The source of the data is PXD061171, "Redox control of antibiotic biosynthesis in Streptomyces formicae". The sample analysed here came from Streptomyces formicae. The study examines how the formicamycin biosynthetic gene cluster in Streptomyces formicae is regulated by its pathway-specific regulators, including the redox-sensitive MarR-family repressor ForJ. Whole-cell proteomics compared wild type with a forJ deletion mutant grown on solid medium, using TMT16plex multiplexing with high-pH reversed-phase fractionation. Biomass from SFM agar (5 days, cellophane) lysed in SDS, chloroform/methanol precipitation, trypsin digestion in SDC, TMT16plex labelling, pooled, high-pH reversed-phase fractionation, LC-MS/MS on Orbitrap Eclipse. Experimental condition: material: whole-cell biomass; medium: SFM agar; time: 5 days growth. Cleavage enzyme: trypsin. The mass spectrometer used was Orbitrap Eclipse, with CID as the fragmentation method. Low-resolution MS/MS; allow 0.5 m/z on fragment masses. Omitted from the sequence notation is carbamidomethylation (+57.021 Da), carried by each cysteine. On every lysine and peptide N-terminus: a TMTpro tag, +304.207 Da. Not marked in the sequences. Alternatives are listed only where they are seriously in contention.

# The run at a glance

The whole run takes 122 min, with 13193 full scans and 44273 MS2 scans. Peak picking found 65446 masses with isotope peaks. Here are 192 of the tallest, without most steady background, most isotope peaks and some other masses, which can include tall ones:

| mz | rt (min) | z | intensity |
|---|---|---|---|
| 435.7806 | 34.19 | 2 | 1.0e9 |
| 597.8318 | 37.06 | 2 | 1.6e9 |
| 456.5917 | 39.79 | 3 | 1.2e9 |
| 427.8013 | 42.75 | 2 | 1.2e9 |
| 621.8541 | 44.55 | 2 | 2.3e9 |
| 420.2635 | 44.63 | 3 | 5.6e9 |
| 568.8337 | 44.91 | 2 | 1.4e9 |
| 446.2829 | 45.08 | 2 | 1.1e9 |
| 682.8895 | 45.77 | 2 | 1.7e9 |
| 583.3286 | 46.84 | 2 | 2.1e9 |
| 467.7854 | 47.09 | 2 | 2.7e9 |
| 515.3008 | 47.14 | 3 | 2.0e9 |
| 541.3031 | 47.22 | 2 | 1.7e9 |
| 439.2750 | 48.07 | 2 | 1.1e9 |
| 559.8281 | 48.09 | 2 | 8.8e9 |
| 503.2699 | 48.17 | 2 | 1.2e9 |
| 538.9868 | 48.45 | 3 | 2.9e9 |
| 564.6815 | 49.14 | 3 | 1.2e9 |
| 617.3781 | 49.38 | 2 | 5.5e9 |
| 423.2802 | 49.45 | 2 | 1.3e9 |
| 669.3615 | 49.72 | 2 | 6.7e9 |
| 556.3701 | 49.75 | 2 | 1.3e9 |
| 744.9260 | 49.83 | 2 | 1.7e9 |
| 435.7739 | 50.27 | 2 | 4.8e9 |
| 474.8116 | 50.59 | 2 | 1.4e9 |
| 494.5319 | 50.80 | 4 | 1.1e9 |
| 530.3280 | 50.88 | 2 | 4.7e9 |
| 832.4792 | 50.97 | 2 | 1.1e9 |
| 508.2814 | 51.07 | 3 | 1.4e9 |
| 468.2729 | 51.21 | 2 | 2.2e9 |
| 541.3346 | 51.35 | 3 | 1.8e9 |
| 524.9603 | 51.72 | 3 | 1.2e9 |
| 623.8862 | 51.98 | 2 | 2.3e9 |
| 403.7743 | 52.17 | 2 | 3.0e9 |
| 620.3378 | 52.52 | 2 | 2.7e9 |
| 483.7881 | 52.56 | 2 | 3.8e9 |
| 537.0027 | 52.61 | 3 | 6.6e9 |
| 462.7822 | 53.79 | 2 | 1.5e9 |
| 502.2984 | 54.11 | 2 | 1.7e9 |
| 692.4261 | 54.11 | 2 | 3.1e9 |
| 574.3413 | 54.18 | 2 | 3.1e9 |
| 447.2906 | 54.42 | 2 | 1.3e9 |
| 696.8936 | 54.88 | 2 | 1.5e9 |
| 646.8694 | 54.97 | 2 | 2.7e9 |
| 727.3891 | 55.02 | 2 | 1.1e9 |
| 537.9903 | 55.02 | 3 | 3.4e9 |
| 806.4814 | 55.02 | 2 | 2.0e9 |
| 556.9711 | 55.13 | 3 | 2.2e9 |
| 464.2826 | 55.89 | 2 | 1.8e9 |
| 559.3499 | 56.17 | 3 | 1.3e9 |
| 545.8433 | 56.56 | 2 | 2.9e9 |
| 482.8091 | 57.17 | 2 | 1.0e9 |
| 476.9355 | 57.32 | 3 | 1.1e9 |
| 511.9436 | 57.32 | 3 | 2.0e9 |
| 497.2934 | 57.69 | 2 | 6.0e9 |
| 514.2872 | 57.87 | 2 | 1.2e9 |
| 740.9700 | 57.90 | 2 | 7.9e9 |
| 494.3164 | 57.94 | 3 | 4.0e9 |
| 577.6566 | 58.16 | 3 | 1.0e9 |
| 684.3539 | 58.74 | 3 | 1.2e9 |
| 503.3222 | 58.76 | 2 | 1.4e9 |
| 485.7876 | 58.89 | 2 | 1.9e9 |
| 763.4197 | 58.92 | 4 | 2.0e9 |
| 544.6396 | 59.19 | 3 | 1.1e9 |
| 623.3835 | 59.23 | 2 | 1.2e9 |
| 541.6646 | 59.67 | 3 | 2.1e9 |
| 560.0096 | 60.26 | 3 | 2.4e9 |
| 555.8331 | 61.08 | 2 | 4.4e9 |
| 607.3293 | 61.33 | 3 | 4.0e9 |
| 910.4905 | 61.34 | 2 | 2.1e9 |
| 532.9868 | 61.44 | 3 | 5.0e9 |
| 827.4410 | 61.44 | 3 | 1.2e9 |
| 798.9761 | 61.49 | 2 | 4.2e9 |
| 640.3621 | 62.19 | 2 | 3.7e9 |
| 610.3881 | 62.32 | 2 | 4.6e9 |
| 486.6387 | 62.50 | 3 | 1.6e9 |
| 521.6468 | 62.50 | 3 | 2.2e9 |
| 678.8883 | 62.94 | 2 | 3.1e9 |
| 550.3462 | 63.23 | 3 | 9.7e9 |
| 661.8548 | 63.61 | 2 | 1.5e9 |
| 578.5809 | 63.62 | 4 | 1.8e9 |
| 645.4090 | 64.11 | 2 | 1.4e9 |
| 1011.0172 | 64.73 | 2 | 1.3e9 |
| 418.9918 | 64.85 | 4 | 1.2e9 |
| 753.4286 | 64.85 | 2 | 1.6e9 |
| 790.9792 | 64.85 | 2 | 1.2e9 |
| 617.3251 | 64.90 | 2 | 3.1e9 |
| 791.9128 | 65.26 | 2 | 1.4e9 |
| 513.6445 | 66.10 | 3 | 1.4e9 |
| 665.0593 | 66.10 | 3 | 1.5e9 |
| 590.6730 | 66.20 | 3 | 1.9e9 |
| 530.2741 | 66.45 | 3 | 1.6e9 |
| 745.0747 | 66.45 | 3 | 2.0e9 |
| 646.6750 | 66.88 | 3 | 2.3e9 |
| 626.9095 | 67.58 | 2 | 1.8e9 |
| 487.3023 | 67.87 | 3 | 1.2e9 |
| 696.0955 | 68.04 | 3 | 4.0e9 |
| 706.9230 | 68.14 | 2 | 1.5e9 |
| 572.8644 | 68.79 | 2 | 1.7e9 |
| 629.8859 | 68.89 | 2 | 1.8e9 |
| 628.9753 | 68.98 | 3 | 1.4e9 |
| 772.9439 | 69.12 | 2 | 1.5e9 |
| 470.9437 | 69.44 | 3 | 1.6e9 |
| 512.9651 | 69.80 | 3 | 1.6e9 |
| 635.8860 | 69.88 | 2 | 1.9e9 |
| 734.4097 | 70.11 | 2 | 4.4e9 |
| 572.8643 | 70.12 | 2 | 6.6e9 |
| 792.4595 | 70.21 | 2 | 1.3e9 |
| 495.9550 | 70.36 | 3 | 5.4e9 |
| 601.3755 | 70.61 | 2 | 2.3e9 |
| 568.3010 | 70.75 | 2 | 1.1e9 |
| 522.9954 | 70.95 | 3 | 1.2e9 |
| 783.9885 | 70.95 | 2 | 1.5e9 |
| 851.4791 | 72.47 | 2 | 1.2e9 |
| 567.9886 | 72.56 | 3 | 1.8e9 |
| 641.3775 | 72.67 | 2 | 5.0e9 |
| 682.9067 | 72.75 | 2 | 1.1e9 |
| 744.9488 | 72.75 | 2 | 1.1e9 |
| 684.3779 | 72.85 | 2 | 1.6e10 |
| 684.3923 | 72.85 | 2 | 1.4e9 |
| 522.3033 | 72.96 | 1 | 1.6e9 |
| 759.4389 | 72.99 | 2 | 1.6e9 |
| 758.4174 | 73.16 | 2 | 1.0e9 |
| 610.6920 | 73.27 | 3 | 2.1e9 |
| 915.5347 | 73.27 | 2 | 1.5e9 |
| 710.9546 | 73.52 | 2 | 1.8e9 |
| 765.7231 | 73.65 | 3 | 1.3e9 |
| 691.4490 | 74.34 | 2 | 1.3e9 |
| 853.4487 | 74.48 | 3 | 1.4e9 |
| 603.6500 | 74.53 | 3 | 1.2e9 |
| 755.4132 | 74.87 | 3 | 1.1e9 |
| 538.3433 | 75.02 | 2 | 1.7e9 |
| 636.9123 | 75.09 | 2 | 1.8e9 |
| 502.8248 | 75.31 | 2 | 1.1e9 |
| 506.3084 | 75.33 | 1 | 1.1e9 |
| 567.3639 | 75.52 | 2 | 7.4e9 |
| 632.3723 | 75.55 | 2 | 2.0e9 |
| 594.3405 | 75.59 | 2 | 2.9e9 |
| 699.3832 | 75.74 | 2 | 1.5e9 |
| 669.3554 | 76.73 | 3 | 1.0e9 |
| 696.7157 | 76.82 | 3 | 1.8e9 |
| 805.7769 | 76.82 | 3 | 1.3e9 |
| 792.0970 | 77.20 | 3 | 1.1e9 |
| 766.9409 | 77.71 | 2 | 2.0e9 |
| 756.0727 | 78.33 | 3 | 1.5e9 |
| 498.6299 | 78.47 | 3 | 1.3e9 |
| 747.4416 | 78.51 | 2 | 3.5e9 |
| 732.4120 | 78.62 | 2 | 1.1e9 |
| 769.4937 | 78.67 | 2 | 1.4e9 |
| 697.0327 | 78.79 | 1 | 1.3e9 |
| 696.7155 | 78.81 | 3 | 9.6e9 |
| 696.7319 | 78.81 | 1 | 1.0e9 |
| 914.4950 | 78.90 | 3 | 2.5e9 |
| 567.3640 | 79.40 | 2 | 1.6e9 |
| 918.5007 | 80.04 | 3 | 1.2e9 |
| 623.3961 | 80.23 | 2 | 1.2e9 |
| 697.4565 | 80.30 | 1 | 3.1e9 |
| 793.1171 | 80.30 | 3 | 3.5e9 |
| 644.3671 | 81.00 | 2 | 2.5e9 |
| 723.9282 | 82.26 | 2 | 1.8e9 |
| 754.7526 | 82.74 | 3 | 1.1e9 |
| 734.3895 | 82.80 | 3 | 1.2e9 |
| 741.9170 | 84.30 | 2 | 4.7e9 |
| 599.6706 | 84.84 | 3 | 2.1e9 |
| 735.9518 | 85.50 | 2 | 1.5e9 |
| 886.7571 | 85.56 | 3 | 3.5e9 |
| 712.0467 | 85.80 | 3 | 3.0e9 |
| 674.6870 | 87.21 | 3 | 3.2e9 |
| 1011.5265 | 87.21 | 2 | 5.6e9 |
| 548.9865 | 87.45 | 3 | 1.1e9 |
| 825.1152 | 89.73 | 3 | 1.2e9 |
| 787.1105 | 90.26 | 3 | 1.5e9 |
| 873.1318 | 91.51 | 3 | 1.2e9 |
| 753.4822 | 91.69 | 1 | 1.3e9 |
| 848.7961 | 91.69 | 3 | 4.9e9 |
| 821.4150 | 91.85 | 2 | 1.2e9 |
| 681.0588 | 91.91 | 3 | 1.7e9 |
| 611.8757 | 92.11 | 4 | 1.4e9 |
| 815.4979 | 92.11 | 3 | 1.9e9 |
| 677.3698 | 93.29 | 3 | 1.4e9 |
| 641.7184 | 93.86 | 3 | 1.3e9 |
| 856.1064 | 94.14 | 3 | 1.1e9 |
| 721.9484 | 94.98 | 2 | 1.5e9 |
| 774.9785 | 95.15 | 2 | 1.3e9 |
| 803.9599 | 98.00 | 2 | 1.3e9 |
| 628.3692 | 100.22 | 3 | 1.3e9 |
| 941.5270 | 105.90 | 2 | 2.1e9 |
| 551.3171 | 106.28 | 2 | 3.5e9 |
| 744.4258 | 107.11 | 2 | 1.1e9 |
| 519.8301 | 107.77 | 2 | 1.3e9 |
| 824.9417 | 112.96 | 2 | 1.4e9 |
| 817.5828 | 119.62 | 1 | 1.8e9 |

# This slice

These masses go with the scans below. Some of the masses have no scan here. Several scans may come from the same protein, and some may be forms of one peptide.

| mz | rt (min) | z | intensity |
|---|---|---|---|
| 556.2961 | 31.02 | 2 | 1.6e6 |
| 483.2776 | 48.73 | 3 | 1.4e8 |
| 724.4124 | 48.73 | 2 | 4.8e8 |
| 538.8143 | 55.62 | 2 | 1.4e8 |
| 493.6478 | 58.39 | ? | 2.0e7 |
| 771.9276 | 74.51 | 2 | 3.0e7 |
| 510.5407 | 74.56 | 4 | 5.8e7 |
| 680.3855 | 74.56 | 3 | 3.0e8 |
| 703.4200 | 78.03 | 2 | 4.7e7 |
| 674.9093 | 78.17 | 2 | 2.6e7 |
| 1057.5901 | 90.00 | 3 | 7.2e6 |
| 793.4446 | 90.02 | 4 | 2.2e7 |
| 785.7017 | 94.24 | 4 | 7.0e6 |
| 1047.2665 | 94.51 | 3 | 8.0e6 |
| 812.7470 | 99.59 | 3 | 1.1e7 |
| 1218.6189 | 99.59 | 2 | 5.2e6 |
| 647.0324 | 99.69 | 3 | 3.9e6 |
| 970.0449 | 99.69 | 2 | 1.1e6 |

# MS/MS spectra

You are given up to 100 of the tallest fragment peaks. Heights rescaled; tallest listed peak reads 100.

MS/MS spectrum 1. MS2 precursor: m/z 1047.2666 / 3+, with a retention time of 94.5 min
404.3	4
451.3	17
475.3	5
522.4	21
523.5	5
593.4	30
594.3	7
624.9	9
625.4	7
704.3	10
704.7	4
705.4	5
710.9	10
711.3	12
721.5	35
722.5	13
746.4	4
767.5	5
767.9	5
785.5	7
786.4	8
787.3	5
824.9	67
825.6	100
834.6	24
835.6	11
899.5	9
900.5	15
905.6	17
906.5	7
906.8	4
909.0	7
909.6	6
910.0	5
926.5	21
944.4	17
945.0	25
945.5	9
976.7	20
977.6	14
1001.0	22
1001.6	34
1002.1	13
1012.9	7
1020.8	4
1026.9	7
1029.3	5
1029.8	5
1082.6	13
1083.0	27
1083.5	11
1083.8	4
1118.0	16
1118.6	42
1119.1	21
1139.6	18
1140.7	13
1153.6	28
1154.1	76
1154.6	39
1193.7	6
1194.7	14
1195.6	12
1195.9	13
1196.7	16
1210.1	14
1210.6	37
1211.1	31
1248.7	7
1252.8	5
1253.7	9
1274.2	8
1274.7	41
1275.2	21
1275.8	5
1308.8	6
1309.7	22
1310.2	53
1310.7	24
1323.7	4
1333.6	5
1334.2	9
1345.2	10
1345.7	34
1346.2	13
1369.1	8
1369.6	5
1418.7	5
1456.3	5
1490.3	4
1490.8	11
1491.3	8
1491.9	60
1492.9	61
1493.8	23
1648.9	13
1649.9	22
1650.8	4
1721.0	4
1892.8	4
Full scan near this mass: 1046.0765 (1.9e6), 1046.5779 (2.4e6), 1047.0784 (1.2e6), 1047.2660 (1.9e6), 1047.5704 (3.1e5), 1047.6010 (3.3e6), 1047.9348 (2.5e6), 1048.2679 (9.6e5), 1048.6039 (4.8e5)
Fragment annotation: 1154.1 b17^2 | 824.9 b10^2 | 1492.9 y12 M+1 | 1491.9 y12 | 1310.2 b20^2 | 1118.6 b16^2 | 1274.7 b19^2 | 1210.6 b18^2 | 721.5 y4 | 1345.7 b21^2 | 593.4 y3 | 1083.0 b15^2 | 945.0 b13^2 | 834.6 y5 | 1001.0 b14^2 | 522.4 y2 | 976.7 y7 | 1139.6 y8 | 905.6 y6 | 451.3 y1 | 977.6 y7 M+1 | 1140.7 y8 M+1 | 722.5 y4 M+1 | 1648.9 b10 | 835.6 y5 M+1 | 710.9 b8^2 | 624.9 b6^2 | 1248.7 b6 | 906.5 y6 M+1 | 594.3 y3 M+1 | 475.3 b2 | 767.5 b9^2 | 1252.8 y9 | 523.5 y2 M+1 | 404.3 b1 | 1323.7 y10 | 746.4 y12^2
Match: VAPKEDGDLDPAALYAAIQAAK
How sure: 99%
Lower-ranked matches: -

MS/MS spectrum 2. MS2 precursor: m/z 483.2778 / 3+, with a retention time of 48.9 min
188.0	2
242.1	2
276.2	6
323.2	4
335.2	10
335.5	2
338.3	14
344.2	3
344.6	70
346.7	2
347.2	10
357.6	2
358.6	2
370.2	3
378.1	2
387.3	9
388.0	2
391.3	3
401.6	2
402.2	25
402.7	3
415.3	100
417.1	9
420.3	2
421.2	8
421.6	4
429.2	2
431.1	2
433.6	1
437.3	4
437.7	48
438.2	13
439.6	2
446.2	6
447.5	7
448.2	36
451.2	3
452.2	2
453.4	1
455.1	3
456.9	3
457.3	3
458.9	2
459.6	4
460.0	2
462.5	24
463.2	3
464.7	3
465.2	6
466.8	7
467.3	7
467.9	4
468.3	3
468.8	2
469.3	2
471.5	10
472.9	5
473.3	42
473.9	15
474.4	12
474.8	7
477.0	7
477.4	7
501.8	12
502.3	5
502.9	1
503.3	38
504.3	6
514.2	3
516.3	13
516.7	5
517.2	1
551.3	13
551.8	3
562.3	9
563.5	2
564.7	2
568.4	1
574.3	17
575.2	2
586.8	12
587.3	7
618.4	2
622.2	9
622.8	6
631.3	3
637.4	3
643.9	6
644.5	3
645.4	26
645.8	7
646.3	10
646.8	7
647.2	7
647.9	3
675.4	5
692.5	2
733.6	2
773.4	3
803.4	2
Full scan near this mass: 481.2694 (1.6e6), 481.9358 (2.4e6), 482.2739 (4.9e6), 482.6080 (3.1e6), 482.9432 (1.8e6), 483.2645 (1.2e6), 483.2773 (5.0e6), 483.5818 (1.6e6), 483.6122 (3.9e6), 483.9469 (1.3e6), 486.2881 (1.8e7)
Fragment annotation: 437.7 b5^2 | 473.3 b6^2 | 503.3 y5 | 645.4 y7 | 402.2 b4^2 | 574.3 y6 | 338.3 b3^2 | 551.3 b8^2 | 586.8 b9^2 | 501.8 b7^2 | 347.2 y3 | 562.3 b2 | 387.3 y8^2 | 446.2 y4 | 276.2 y2 | 504.3 y5 M+1 | 675.4 b3 | 323.2 y7^2 | 773.4 y8 | 575.2 y6 M+1
Match: EQLQAAGVATR
How sure: 90%
Lower-ranked matches: -

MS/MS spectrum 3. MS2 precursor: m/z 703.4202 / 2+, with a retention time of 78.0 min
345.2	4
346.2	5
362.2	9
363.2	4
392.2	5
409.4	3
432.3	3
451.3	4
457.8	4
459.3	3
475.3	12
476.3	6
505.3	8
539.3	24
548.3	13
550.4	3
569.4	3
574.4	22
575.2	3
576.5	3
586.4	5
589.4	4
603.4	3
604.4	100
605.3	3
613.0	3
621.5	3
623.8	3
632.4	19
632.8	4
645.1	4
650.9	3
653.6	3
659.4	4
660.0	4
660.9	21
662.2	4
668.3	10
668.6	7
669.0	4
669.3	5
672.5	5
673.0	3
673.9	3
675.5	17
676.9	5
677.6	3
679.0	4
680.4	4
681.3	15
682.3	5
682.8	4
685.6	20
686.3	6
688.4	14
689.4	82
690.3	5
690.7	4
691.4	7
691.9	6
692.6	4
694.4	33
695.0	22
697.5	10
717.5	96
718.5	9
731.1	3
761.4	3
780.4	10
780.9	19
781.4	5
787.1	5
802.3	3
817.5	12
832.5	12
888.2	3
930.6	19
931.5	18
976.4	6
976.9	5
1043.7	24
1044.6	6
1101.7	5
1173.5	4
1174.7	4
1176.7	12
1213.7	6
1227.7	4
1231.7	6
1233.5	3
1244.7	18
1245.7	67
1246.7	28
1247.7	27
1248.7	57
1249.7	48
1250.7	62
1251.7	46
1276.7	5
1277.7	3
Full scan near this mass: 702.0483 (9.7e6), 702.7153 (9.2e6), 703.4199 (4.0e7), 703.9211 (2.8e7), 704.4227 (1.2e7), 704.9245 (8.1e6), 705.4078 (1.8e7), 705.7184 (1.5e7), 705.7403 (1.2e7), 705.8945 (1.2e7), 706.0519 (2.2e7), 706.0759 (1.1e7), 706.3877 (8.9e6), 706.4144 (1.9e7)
Fragment annotation: 717.5 y6 | 689.4 b4 | 694.4 p-H2O^2 | 1043.7 b7 | 574.4 b3 | 930.6 b6 | 931.5 y8 | 832.5 y7 | 475.3 b2 | 817.5 b5 | 718.5 y6 M+1 | 362.2 b1 | 1213.7 b9-H2O | 476.3 y4 | 1231.7 b9 | 690.3 b4 M+1 | 346.2 y3-NH3 | 345.2 y3-H2O | 363.2 y3 | 589.4 y5 | 575.2 b3 M+1 | 459.3 y4-NH3
Match: GLVDQIISTR
How sure: 99%
Lower-ranked matches: -

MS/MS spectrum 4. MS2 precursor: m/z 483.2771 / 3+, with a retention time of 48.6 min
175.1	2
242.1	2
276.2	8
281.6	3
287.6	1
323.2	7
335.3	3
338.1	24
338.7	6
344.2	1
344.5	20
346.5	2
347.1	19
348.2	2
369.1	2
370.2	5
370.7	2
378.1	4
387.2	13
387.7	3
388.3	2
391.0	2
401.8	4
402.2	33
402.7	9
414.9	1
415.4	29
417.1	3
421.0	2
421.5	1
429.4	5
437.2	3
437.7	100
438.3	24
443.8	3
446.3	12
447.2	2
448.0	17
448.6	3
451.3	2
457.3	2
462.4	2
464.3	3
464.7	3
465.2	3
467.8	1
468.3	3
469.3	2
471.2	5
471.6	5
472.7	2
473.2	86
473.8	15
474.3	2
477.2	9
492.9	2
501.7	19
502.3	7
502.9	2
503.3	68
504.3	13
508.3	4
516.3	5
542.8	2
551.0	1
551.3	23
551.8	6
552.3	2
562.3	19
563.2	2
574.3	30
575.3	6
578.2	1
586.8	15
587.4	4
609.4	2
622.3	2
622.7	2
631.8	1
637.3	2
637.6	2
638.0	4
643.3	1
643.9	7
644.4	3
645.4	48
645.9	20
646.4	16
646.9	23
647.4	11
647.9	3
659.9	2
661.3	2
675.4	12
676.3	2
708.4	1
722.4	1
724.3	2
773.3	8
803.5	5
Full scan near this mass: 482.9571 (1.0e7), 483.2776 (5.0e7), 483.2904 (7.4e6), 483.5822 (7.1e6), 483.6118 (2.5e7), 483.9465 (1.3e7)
Same precursor as scan 2 and at about the same time. Recurring here: scan 2's y3, y4, y5, y6, y7, y7^2, y8 and y8^2.
Fragment annotation: 437.7 b5^2 | 473.2 b6^2 | 503.3 y5 | 645.4 y7 | 402.2 b4^2 | 574.3 y6 | 551.3 b8^2 | 562.3 b2 | 347.1 y3 | 501.7 b7^2 | 586.8 b9^2 | 387.2 y8^2 | 504.3 y5 M+1 | 446.3 y4 | 675.4 b3 | 477.2 p-H2O^3 | 773.3 y8 | 276.2 y2 | 323.2 y7^2 | 575.3 y6 M+1 | 803.5 b4 | 443.8 y9^2 | 676.3 b3 M+1 | 447.2 y4 M+1 | 563.2 b2 M+1
Match: EQLQAAGVATR
How sure: 99%
Lower-ranked matches: -

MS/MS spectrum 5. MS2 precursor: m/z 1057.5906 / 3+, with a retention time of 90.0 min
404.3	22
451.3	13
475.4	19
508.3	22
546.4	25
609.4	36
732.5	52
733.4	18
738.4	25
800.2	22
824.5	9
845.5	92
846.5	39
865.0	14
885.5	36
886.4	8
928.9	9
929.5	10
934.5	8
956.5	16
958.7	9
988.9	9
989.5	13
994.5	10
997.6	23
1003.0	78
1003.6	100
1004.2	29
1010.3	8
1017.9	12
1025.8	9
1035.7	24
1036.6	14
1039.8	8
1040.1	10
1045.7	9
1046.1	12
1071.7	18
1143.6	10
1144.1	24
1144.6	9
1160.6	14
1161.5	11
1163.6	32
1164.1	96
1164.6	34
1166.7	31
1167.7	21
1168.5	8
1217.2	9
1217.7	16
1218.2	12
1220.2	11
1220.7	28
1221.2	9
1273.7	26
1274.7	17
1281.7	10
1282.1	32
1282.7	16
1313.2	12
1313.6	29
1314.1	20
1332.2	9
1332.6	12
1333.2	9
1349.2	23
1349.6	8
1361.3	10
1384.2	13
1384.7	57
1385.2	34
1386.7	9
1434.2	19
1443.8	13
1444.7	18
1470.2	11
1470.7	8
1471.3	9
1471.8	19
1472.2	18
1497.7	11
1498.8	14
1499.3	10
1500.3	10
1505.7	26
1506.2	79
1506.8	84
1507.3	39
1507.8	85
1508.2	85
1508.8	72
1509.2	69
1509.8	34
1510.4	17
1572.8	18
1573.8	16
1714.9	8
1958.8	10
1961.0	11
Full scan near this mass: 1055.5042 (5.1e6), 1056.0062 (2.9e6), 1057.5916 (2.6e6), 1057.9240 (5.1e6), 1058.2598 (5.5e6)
Fragment annotation: 1164.1 y15^2 | 845.5 b6 | 1003.0 b13^2 | 1384.7 y20^2 | 732.5 b5 | 846.5 b6 M+1 | 885.5 y5 | 609.4 y3 | 1282.1 b18^2 | 1166.7 y8 | 738.4 y4 | 546.4 b3 | 1144.1 b16^2 | 1349.2 y19^2 | 800.2 y9^2 | 404.3 b1 | 508.3 y2 | 1167.7 y8 M+1 | 475.4 b2 | 1071.7 b8 | 1572.8 b12 | 733.4 b5 M+1 | 1217.7 b17^2 | 1573.8 b12 M+1 | 956.5 y6 | 865.0 y10^2 | 451.3 y1 | 1443.8 b11 | 1313.2 y18^2 | 1220.2 y16^2 | 1332.2 b19^2 | 928.9 y11^2 | 886.4 y5 M+1
Match: VAAGELPEGWEEKLPAFETGK
How sure: 99%
Lower-ranked matches: -

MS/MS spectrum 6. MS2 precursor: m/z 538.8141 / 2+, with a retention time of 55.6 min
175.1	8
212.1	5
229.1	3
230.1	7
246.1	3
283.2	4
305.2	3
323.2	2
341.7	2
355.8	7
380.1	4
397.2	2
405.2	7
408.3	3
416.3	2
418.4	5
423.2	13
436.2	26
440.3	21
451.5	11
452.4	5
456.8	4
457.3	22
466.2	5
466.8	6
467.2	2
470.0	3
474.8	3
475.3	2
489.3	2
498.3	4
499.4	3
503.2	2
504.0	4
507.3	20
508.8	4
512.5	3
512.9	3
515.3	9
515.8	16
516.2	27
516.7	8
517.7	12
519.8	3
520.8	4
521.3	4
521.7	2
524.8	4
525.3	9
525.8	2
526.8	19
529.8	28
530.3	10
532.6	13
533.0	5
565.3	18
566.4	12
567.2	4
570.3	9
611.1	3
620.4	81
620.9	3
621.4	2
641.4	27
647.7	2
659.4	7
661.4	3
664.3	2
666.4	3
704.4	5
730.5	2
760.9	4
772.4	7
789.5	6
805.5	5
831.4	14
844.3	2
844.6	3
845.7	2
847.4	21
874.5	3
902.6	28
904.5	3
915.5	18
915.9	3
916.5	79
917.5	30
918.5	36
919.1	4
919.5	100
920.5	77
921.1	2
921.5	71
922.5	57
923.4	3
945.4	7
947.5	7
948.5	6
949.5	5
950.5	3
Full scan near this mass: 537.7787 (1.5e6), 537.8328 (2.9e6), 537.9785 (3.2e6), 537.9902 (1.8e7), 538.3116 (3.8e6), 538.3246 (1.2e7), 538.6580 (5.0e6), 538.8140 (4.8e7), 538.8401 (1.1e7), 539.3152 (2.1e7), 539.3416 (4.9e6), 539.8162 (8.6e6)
Fragment annotation: 620.4 b3 | 902.6 b6 | 529.8 p-H2O^2 | 641.4 y6 | 436.2 b1 | 457.3 y4 | 440.3 y4-NH3 | 507.3 b2 | 831.4 b5 | 570.3 y5 | 175.1 y1 | 408.3 a1 | 246.1 y2 | 489.3 b2-H2O
Match: MALPNAR
How sure: 90%
Lower-ranked matches: -

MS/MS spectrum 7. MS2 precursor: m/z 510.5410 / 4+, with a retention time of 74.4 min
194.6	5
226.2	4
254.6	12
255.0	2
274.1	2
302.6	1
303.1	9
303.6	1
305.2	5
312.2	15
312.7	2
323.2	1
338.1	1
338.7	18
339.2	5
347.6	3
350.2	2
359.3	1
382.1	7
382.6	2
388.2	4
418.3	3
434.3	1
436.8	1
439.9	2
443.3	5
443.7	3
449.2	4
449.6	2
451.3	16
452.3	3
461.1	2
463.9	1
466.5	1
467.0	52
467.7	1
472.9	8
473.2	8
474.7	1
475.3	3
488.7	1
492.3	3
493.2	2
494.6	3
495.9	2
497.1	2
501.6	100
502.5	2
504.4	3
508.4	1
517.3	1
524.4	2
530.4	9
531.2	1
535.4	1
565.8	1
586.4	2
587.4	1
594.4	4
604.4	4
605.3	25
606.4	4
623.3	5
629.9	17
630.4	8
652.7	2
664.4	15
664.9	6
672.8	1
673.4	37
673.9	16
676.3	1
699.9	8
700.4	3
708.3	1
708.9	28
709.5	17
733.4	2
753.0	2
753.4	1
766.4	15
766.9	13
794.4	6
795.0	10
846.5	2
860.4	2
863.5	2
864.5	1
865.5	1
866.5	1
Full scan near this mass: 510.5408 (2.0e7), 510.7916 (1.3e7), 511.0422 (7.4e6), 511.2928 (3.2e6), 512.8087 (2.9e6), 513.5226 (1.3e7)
Fragment annotation: 673.4 b10^2 | 708.9 b11^2 | 605.3 y3-H2O | 629.9 b9^2 | 451.3 y1 | 312.2 y3^2 | 664.4 b10-H2O^2 | 766.4 b12^2 | 254.6 y2^2 | 795.0 b13^2 | 623.3 y3 | 604.4 b3 | 594.4 b8^2 | 452.3 y1 M+1 | 418.3 b1 | 846.5 b5
Match: IVSLEHFGASADGK
How sure: 99%
Lower-ranked matches: -

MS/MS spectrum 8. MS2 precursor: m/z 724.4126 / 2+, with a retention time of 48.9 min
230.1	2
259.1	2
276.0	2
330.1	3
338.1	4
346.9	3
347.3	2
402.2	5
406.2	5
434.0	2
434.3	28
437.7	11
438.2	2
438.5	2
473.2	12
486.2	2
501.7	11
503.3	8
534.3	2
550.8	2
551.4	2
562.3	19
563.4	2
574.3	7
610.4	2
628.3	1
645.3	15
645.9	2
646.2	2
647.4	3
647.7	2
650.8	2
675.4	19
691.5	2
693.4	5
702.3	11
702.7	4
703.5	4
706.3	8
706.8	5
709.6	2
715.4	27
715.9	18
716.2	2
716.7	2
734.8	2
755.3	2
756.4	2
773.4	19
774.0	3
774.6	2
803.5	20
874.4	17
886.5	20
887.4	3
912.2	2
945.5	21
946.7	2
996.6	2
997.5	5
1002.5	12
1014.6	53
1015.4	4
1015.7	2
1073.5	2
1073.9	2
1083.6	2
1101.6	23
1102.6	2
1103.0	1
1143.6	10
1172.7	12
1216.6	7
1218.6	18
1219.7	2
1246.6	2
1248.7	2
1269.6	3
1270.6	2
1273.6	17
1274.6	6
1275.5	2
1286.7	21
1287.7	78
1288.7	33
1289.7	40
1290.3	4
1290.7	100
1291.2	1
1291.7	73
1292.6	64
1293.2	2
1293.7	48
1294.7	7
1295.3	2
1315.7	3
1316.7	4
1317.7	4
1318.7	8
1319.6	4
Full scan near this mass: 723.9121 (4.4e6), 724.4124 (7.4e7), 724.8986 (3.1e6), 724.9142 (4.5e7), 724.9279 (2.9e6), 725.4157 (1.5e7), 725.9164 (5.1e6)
The same neutral mass as scan 2, at another charge and at about the same time. Shared peaks include that scan's b2, b3, y5, y6, y7 and y8.
Fragment annotation: 1014.6 y10 | 434.3 b1 | 715.4 p-H2O^2 | 1101.6 b8 | 945.5 b6 | 803.5 b4 | 886.5 y9 | 562.3 b2 | 773.4 y8 | 675.4 b3 | 1273.6 b10 | 874.4 b5 | 645.3 y7 | 1172.7 b9 | 1002.5 b7 | 503.3 y5 | 574.3 y6 | 1274.6 b10 M+1 | 997.5 y10-NH3 | 406.2 a1 | 1015.4 y10 M+1 | 330.1 y3-NH3 | 647.4 a3 | 887.4 y9 M+1 | 534.3 a2 | 996.6 y10-H2O | 946.7 b6 M+1 | 259.1 y2-NH3 | 756.4 y8-NH3 | 563.4 b2 M+1 | 1102.6 b8 M+1
Match: EQLQAAGVATR
How sure: 99%
Lower-ranked matches: -

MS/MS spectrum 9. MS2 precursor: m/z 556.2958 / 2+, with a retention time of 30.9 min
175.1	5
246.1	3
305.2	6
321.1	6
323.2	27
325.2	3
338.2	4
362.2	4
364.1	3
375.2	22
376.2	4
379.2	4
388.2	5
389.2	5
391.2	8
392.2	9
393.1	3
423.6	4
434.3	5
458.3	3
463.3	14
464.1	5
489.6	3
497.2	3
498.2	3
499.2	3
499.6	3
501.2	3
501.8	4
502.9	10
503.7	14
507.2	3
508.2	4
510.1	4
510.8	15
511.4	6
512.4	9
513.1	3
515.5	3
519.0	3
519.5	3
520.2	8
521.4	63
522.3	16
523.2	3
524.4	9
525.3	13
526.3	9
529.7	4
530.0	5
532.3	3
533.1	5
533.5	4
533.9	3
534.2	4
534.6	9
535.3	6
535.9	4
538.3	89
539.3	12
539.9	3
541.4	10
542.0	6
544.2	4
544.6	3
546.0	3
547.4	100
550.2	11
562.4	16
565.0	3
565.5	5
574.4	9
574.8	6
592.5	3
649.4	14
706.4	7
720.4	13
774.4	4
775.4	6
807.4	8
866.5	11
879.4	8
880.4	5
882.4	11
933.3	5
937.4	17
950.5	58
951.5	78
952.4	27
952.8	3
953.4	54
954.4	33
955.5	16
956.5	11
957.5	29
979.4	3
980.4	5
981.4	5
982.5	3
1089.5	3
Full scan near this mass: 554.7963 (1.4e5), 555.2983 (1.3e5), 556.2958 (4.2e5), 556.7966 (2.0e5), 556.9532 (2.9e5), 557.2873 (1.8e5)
Fragment annotation: 547.4 p-H2O^2 | 937.4 b7 | 562.4 b3 | 463.3 b2 or y4 | 649.4 b4 or y6 | 720.4 y7 | 866.5 b6 | 550.2 y5 | 392.2 b1 | 706.4 b5 | 388.2 y3-H2O | 175.1 y1 | 532.3 y5-H2O | 393.1 b1 M+1 | 246.1 y2
Match: SAVSGCAR
How sure: 99%
Lower-ranked matches: -

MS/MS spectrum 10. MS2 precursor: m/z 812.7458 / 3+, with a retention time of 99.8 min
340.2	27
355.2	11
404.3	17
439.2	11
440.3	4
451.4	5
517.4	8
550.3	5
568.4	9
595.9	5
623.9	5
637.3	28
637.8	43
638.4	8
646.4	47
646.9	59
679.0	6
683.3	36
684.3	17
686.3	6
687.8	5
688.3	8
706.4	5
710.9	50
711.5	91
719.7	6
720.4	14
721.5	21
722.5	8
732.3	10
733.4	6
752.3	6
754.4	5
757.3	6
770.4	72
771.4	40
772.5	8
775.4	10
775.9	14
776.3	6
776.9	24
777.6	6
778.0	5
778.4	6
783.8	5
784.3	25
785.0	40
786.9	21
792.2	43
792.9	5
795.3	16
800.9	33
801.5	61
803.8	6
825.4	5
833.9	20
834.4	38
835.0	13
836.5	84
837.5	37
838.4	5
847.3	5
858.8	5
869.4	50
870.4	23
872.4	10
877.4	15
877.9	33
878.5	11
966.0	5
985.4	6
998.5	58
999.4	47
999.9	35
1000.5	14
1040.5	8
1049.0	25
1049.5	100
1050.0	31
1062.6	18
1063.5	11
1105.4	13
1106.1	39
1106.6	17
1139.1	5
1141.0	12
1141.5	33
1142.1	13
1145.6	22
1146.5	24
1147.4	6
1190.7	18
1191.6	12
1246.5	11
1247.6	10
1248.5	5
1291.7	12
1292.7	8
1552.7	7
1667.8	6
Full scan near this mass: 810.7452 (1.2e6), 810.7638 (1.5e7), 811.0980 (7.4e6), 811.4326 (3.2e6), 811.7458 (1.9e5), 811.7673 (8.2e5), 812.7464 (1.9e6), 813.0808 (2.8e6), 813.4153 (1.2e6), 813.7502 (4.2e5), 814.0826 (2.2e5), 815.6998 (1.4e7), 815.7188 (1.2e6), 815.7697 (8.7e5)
Fragment annotation: 1049.5 b16^2 | 836.5 b5 | 770.4 y7 | 998.5 y9 | 710.9 b10-H2O^2 | 869.4 y8 | 646.4 b9^2 | 999.4 y9 M+1 | 771.4 y7 M+1 | 837.5 b5 M+1 | 683.3 y6 | 999.9 b15^2 | 800.9 y14^2 | 1141.5 b18^2 | 877.9 b13^2 | 637.3 b9-H2O^2 | 340.2 y3 | 784.3 b11^2 | 870.4 y8 M+1 | 1145.6 y10 | 721.5 b4 | 833.9 b12^2 | 1062.6 b7 | 1190.7 b8 | 684.3 y6 M+1 | 404.3 b1 | 1105.4 b17^2 | 1191.6 b8 M+1 | 1291.7 b9 | 1063.5 b7 M+1 | 1246.5 y11 | 439.2 y4 | 1247.6 y11 M+1 | 775.4 b11-H2O^2 | 568.4 y5 | 1292.7 b9 M+1 | 722.5 b4 M+1 | 517.4 b2 | 679.0 y12-H2O^2 | 687.8 y12^2 | 623.9 y11^2 | 550.3 y5-H2O | 440.3 y4 M+1
Match: VLGFDPEQTFEVSDEVLAH
How sure: 99%
Lower-ranked matches: -

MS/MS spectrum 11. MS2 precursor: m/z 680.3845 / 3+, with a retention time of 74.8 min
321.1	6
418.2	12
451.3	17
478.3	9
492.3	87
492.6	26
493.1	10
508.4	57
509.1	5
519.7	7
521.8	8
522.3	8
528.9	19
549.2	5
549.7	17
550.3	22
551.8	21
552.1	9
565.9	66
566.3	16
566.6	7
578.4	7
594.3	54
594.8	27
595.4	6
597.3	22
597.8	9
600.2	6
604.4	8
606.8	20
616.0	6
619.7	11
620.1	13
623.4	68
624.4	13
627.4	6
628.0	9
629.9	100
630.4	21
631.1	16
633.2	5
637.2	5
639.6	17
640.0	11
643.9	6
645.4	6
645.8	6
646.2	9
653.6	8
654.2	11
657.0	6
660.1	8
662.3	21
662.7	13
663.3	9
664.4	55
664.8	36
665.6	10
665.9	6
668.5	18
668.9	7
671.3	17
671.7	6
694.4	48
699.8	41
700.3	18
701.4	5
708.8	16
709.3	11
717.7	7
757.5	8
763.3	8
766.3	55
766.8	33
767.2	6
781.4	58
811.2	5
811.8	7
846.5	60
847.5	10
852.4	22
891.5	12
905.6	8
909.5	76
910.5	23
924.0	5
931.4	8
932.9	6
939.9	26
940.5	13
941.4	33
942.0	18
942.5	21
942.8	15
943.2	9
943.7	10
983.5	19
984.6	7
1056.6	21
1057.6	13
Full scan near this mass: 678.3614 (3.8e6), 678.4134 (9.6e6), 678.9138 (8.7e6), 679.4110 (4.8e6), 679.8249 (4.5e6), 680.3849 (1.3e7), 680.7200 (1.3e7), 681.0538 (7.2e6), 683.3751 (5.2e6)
The same neutral mass as scan 7, in a different charge state and at about the same time. Recurring here: that scan's b3, b5, b8^2, b9^2, b11^2, b12^2, y1 and y3.
Fragment annotation: 629.9 b9^2 | 492.3 b6^2 | 909.5 y7 | 623.4 y3 | 565.9 b7^2 | 846.5 b5 | 781.4 y5 | 508.4 y2 | 664.4 b10-H2O^2 | 766.3 b12^2 | 594.3 b8^2 | 694.4 y4 | 910.5 y7 M+1 | 597.3 y9^2 | 852.4 y6 | 1056.6 y8 | 983.5 b6 | 528.9 y8^2 | 451.3 y1 | 708.8 b11^2 | 1057.6 y8 M+1 | 624.4 y3 M+1 | 418.2 b1 | 847.5 b5 M+1 | 757.5 b12-H2O^2 | 604.4 b3 | 984.6 b6 M+1
Match: IVSLEHFGASADGK
How sure: 99%
Lower-ranked matches: -

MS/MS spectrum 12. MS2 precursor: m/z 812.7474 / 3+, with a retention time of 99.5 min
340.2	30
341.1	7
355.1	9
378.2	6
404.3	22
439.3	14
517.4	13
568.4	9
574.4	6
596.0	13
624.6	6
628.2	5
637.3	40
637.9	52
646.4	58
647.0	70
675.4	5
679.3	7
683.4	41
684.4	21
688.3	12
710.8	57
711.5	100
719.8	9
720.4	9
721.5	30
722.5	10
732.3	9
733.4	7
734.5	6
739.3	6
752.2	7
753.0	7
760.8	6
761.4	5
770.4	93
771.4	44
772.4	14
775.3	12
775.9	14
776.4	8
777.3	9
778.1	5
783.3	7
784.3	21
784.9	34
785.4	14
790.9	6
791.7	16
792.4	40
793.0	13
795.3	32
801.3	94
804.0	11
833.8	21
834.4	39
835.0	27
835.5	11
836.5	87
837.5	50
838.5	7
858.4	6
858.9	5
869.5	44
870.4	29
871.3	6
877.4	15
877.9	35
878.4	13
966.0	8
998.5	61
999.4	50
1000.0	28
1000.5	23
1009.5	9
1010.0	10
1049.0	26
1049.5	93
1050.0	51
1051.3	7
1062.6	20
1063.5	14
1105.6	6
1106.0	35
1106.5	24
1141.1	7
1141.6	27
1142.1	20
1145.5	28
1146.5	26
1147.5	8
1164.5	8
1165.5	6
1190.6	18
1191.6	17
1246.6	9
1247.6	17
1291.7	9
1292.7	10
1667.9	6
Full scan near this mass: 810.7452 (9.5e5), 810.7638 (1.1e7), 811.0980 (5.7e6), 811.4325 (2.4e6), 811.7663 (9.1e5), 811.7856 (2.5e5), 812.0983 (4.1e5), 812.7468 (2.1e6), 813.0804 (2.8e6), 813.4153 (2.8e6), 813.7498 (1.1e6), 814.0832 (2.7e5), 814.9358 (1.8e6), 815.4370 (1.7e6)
The same precursor as scan 10 and at about the same time. Recurring here: scan 10's y5, y6, y7, y8, y9, y10, y11 and y14^2.
Fragment annotation: 801.3 y14^2 | 1049.5 b16^2 | 770.4 y7 | 836.5 b5 | 998.5 y9 | 646.4 b9^2 | 710.8 b10-H2O^2 | 837.5 b5 M+1 | 869.5 y8 | 771.4 y7 M+1 | 683.4 y6 | 637.3 b9-H2O^2 | 834.4 b12^2 | 1106.0 b17^2 | 877.9 b13^2 | 784.9 b11^2 | 721.5 b4 | 340.2 y3 | 870.4 y8 M+1 | 1000.0 b15^2 | 1145.5 y10 | 1141.6 b18^2 | 404.3 b1 | 684.4 y6 M+1 | 1062.6 b7 | 1190.6 b8 | 1063.5 b7 M+1 | 439.3 y4 | 596.0 b8^2 | 517.4 b2 | 722.5 b4 M+1 | 720.4 b10^2 | 1246.6 y11 | 568.4 y5 | 1291.7 b9 | 574.4 b3 | 858.4 y15^2
Match: VLGFDPEQTFEVSDEVLAH
How sure: 99%
Lower-ranked matches: -

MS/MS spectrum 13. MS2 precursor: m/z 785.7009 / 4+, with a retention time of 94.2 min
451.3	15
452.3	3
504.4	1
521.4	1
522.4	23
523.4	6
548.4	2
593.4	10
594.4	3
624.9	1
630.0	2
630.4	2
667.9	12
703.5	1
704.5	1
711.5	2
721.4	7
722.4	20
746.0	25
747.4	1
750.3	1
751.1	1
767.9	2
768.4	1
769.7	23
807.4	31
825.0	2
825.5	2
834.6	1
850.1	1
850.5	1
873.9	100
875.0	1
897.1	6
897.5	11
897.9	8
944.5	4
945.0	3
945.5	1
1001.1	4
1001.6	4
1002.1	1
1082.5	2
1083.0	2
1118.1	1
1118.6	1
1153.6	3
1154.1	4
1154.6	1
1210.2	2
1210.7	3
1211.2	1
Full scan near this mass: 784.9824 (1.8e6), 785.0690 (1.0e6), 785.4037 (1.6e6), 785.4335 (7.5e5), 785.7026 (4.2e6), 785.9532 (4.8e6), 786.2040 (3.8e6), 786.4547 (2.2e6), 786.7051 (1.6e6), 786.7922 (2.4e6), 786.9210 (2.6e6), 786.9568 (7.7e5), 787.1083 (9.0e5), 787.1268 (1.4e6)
The same neutral mass as scan 1, in a different charge state and at about the same time. Recurring here: that scan's b13^2, b14^2, b17^2, b18^2, y1, y2, y3 and y4.
Fragment annotation: 873.9 b11^2 | 522.4 y2 | 451.3 y1 | 593.4 y3 | 721.4 y4 | 523.4 y2 M+1 | 1001.1 b14^2 | 944.5 b13^2 | 452.3 y1 M+1 | 594.4 y3 M+1 | 1153.6 b17^2 | 825.0 b10^2 | 1210.2 b18^2
Match: VAPKEDGDLDPAALYAAIQAAK
How sure: 99%
Lower-ranked matches: -

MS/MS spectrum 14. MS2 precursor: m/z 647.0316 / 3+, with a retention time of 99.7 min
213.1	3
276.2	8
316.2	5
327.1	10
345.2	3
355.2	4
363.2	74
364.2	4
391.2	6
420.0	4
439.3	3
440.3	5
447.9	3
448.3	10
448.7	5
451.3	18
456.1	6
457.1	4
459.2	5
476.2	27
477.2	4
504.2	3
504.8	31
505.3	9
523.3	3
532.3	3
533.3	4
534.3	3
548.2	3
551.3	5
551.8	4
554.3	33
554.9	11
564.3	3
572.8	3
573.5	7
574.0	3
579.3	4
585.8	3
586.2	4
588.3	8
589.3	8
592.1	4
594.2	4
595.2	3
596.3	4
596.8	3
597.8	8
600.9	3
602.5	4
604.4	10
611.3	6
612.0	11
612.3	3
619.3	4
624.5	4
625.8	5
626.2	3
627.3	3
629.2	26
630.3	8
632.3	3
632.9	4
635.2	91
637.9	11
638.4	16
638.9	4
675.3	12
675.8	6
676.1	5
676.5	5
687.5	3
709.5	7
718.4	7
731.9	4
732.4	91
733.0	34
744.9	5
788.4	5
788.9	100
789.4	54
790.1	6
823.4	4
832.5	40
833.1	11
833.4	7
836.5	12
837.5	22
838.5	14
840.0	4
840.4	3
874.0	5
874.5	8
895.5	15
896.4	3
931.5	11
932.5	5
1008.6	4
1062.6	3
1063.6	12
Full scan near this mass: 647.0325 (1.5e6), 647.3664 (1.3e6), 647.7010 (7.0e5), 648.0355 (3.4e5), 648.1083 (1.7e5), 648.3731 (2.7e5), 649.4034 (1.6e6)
Against scan 3, the neutral mass is about 533.25 Da heavier. The peaks in common include that scan's y3, y4, y5 and y8. Shifted by that mass: scan 3's b1 to 895.5 (b6 here), b2 to 1008.6 (b7 here).
Fragment annotation: 788.9 b12^2 | 732.4 b11^2 | 363.2 y3 | 832.5 y7 or b13^2 | 554.3 b8^2 | 504.8 b7^2 | 476.2 y4 | 895.5 b6 | 675.3 b4 | 612.0 b9^2 | 931.5 y8 | 604.4 b3 | 448.3 b6^2 | 874.5 b14-H2O^2 or b14-NH3^2 | 589.3 y5 | 276.2 y2 | 932.5 y8 M+1 | 551.3 y10^2 | 364.2 y3 M+1 | 632.9 y11^2 | 1008.6 b7 | 477.2 y4 M+1 | 896.4 b6 M+1 | 345.2 y3-H2O
Match: DALAYGLVDQIISTR
How sure: 99%
Lower-ranked matches: -

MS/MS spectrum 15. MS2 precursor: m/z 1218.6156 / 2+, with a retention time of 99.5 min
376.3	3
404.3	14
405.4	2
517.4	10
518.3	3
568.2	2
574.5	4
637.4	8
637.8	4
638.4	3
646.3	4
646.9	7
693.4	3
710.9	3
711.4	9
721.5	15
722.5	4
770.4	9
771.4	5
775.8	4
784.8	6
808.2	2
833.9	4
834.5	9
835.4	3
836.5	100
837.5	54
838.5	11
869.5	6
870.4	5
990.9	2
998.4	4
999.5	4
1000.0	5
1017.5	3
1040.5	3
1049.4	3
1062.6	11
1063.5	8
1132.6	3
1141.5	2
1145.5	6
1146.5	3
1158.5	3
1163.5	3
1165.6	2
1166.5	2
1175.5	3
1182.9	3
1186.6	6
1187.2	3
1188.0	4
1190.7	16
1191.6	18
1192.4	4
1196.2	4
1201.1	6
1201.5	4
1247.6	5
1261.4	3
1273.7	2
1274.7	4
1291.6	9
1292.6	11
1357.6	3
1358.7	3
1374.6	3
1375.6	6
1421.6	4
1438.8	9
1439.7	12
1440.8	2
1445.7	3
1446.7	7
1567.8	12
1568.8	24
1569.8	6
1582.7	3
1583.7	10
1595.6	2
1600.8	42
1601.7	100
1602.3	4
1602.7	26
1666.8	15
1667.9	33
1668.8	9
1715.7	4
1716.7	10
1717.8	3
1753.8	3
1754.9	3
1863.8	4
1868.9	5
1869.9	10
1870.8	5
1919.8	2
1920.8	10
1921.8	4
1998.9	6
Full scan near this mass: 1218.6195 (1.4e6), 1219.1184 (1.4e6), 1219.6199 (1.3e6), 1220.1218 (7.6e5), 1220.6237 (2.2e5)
Same neutral mass as scan 10, at another charge and at about the same time. Shared peaks include scan 10's b7, b8, b9, y5, y7, y8, y9 and y10.
Fragment annotation: 836.5 b5 | 837.5 b5 M+1 | 1600.8 y14 | 1190.7 b8 | 721.5 b4 | 1666.8 b12 | 404.3 b1 | 1567.8 b11 | 1062.6 b7 | 1583.7 y14-NH3 | 517.4 b2 | 770.4 y7 | 1291.6 b9 | 1438.8 b10 | 1063.5 b7 M+1 | 1145.5 y10 | 869.5 y8 | 1868.9 b14 | 771.4 y7 M+1 | 574.5 b3 | 722.5 b4 M+1 | 1274.7 b9-NH3 | 998.4 y9 | 1715.7 y15 | 1421.6 b10-NH3 | 1754.9 b13 M+1 | 693.4 a4 | 1374.6 y12 | 518.3 b2 M+1 | 1146.5 y10 M+1 | 376.3 a1 | 1582.7 y14-H2O | 1357.6 y12-NH3 | 1753.8 b13 | 1358.7 y12-NH3 M+1 | 405.4 b1 M+1 | 1919.8 y17 | 568.2 y5 | 1273.7 b9-H2O
Match: VLGFDPEQTFEVSDEVLAH
How sure: 99%
Lower-ranked matches: -

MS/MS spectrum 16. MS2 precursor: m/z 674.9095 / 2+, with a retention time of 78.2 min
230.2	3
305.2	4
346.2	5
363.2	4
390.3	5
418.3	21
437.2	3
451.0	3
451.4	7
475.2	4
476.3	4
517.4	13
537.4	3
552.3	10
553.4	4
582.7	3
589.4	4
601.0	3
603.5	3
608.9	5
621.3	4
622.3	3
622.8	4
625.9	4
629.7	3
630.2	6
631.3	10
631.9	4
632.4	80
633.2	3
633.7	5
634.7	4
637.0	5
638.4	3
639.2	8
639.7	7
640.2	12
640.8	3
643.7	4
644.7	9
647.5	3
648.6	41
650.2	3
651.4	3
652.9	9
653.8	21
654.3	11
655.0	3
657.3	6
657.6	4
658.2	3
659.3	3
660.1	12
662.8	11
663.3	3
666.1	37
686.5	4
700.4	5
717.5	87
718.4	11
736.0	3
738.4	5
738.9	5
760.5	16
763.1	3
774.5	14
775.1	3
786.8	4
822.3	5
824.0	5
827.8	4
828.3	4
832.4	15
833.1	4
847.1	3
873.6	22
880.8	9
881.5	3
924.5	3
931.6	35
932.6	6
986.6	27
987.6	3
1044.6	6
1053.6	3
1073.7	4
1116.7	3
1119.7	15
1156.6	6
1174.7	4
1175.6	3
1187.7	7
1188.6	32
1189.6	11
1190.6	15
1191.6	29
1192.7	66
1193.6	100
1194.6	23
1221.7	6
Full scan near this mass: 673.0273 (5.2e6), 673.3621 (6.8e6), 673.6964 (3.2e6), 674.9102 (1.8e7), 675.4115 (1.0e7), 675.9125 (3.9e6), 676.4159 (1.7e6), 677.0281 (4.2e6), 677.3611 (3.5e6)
Against scan 3, the neutral mass is about 57.02 Da lighter. The peaks in common include scan 3's y3, y4, y5, y6, y7 and y8. Shifted by that mass: scan 3's b2 to 418.3 (b1 here), b3 to 517.4 (b2 here), b4 to 632.4 (b3 here), b5 to 760.5 (b4 here), b6 to 873.6 (b5 here).
Fragment annotation: 717.5 y6 | 632.4 b3 | 666.1 p-H2O^2 | 931.6 y8 | 986.6 b6 | 873.6 b5 | 418.3 b1 | 760.5 b4 | 832.4 y7 | 517.4 b2 | 718.4 y6 M+1 | 932.6 y8 M+1 | 390.3 a1 | 346.2 y3-NH3 | 700.4 y6-NH3 | 1073.7 b7 | 476.3 y4 | 589.4 y5 | 1174.7 b8 | 363.2 y3 | 987.6 b6 M+1 | 1175.6 b8 M+1
Match: LVDQIISTR
How sure: 99%
Lower-ranked matches: -

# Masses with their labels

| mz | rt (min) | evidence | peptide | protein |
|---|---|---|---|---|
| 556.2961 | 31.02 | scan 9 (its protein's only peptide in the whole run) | SAVSGCAR | assimilatory sulfite reductase (ferredoxin) (A0A291Q7V3) (rests on one peptide) |
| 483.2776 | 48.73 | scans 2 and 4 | EQLQAAGVATR | Transketolase (A0A291Q5W8) |
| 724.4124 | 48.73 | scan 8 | EQLQAAGVATR | Transketolase (A0A291Q5W8) |
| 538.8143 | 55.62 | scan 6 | MALPNAR | clpP |
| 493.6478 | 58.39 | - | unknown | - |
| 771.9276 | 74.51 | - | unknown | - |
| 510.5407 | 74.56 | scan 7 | IVSLEHFGASADGK | Transketolase (A0A291Q5W8) |
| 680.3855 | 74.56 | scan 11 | IVSLEHFGASADGK | Transketolase (A0A291Q5W8) |
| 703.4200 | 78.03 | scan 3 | GLVDQIISTR | clpP |
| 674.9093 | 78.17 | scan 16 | LVDQIISTR | clpP |
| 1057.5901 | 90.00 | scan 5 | VAAGELPEGWEEKLPAFETGK | Transketolase (A0A291Q5W8) |
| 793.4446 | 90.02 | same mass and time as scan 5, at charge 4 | VAAGELPEGWEEKLPAFETGK | Transketolase (A0A291Q5W8) |
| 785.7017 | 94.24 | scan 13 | VAPKEDGDLDPAALYAAIQAAK | Transketolase (A0A291Q5W8) |
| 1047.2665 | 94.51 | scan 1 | VAPKEDGDLDPAALYAAIQAAK | Transketolase (A0A291Q5W8) |
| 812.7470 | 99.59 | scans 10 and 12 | VLGFDPEQTFEVSDEVLAH | Transketolase (A0A291Q5W8) |
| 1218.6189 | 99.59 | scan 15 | VLGFDPEQTFEVSDEVLAH | Transketolase (A0A291Q5W8) |
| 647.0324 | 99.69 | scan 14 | DALAYGLVDQIISTR | clpP |
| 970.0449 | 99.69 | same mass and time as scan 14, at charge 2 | DALAYGLVDQIISTR | clpP |

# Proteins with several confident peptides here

- Scans 1, 2, 4, 5, 7, 8, 10, 11, 12, 13 and 15: 5 peptides of Transketolase (KY5_1859, A0A291Q5W8). These scans cover residues 230-251, 295-313, 349-369, 596-606 and 656-669 of its 695 residues.
- Scans 3, 6, 14 and 16: 4 peptides of ATP-dependent Clp protease proteolytic subunit (clpP, A0A291Q7T0). These scans cover residues 145-151 and 212-226 of its 234 residues.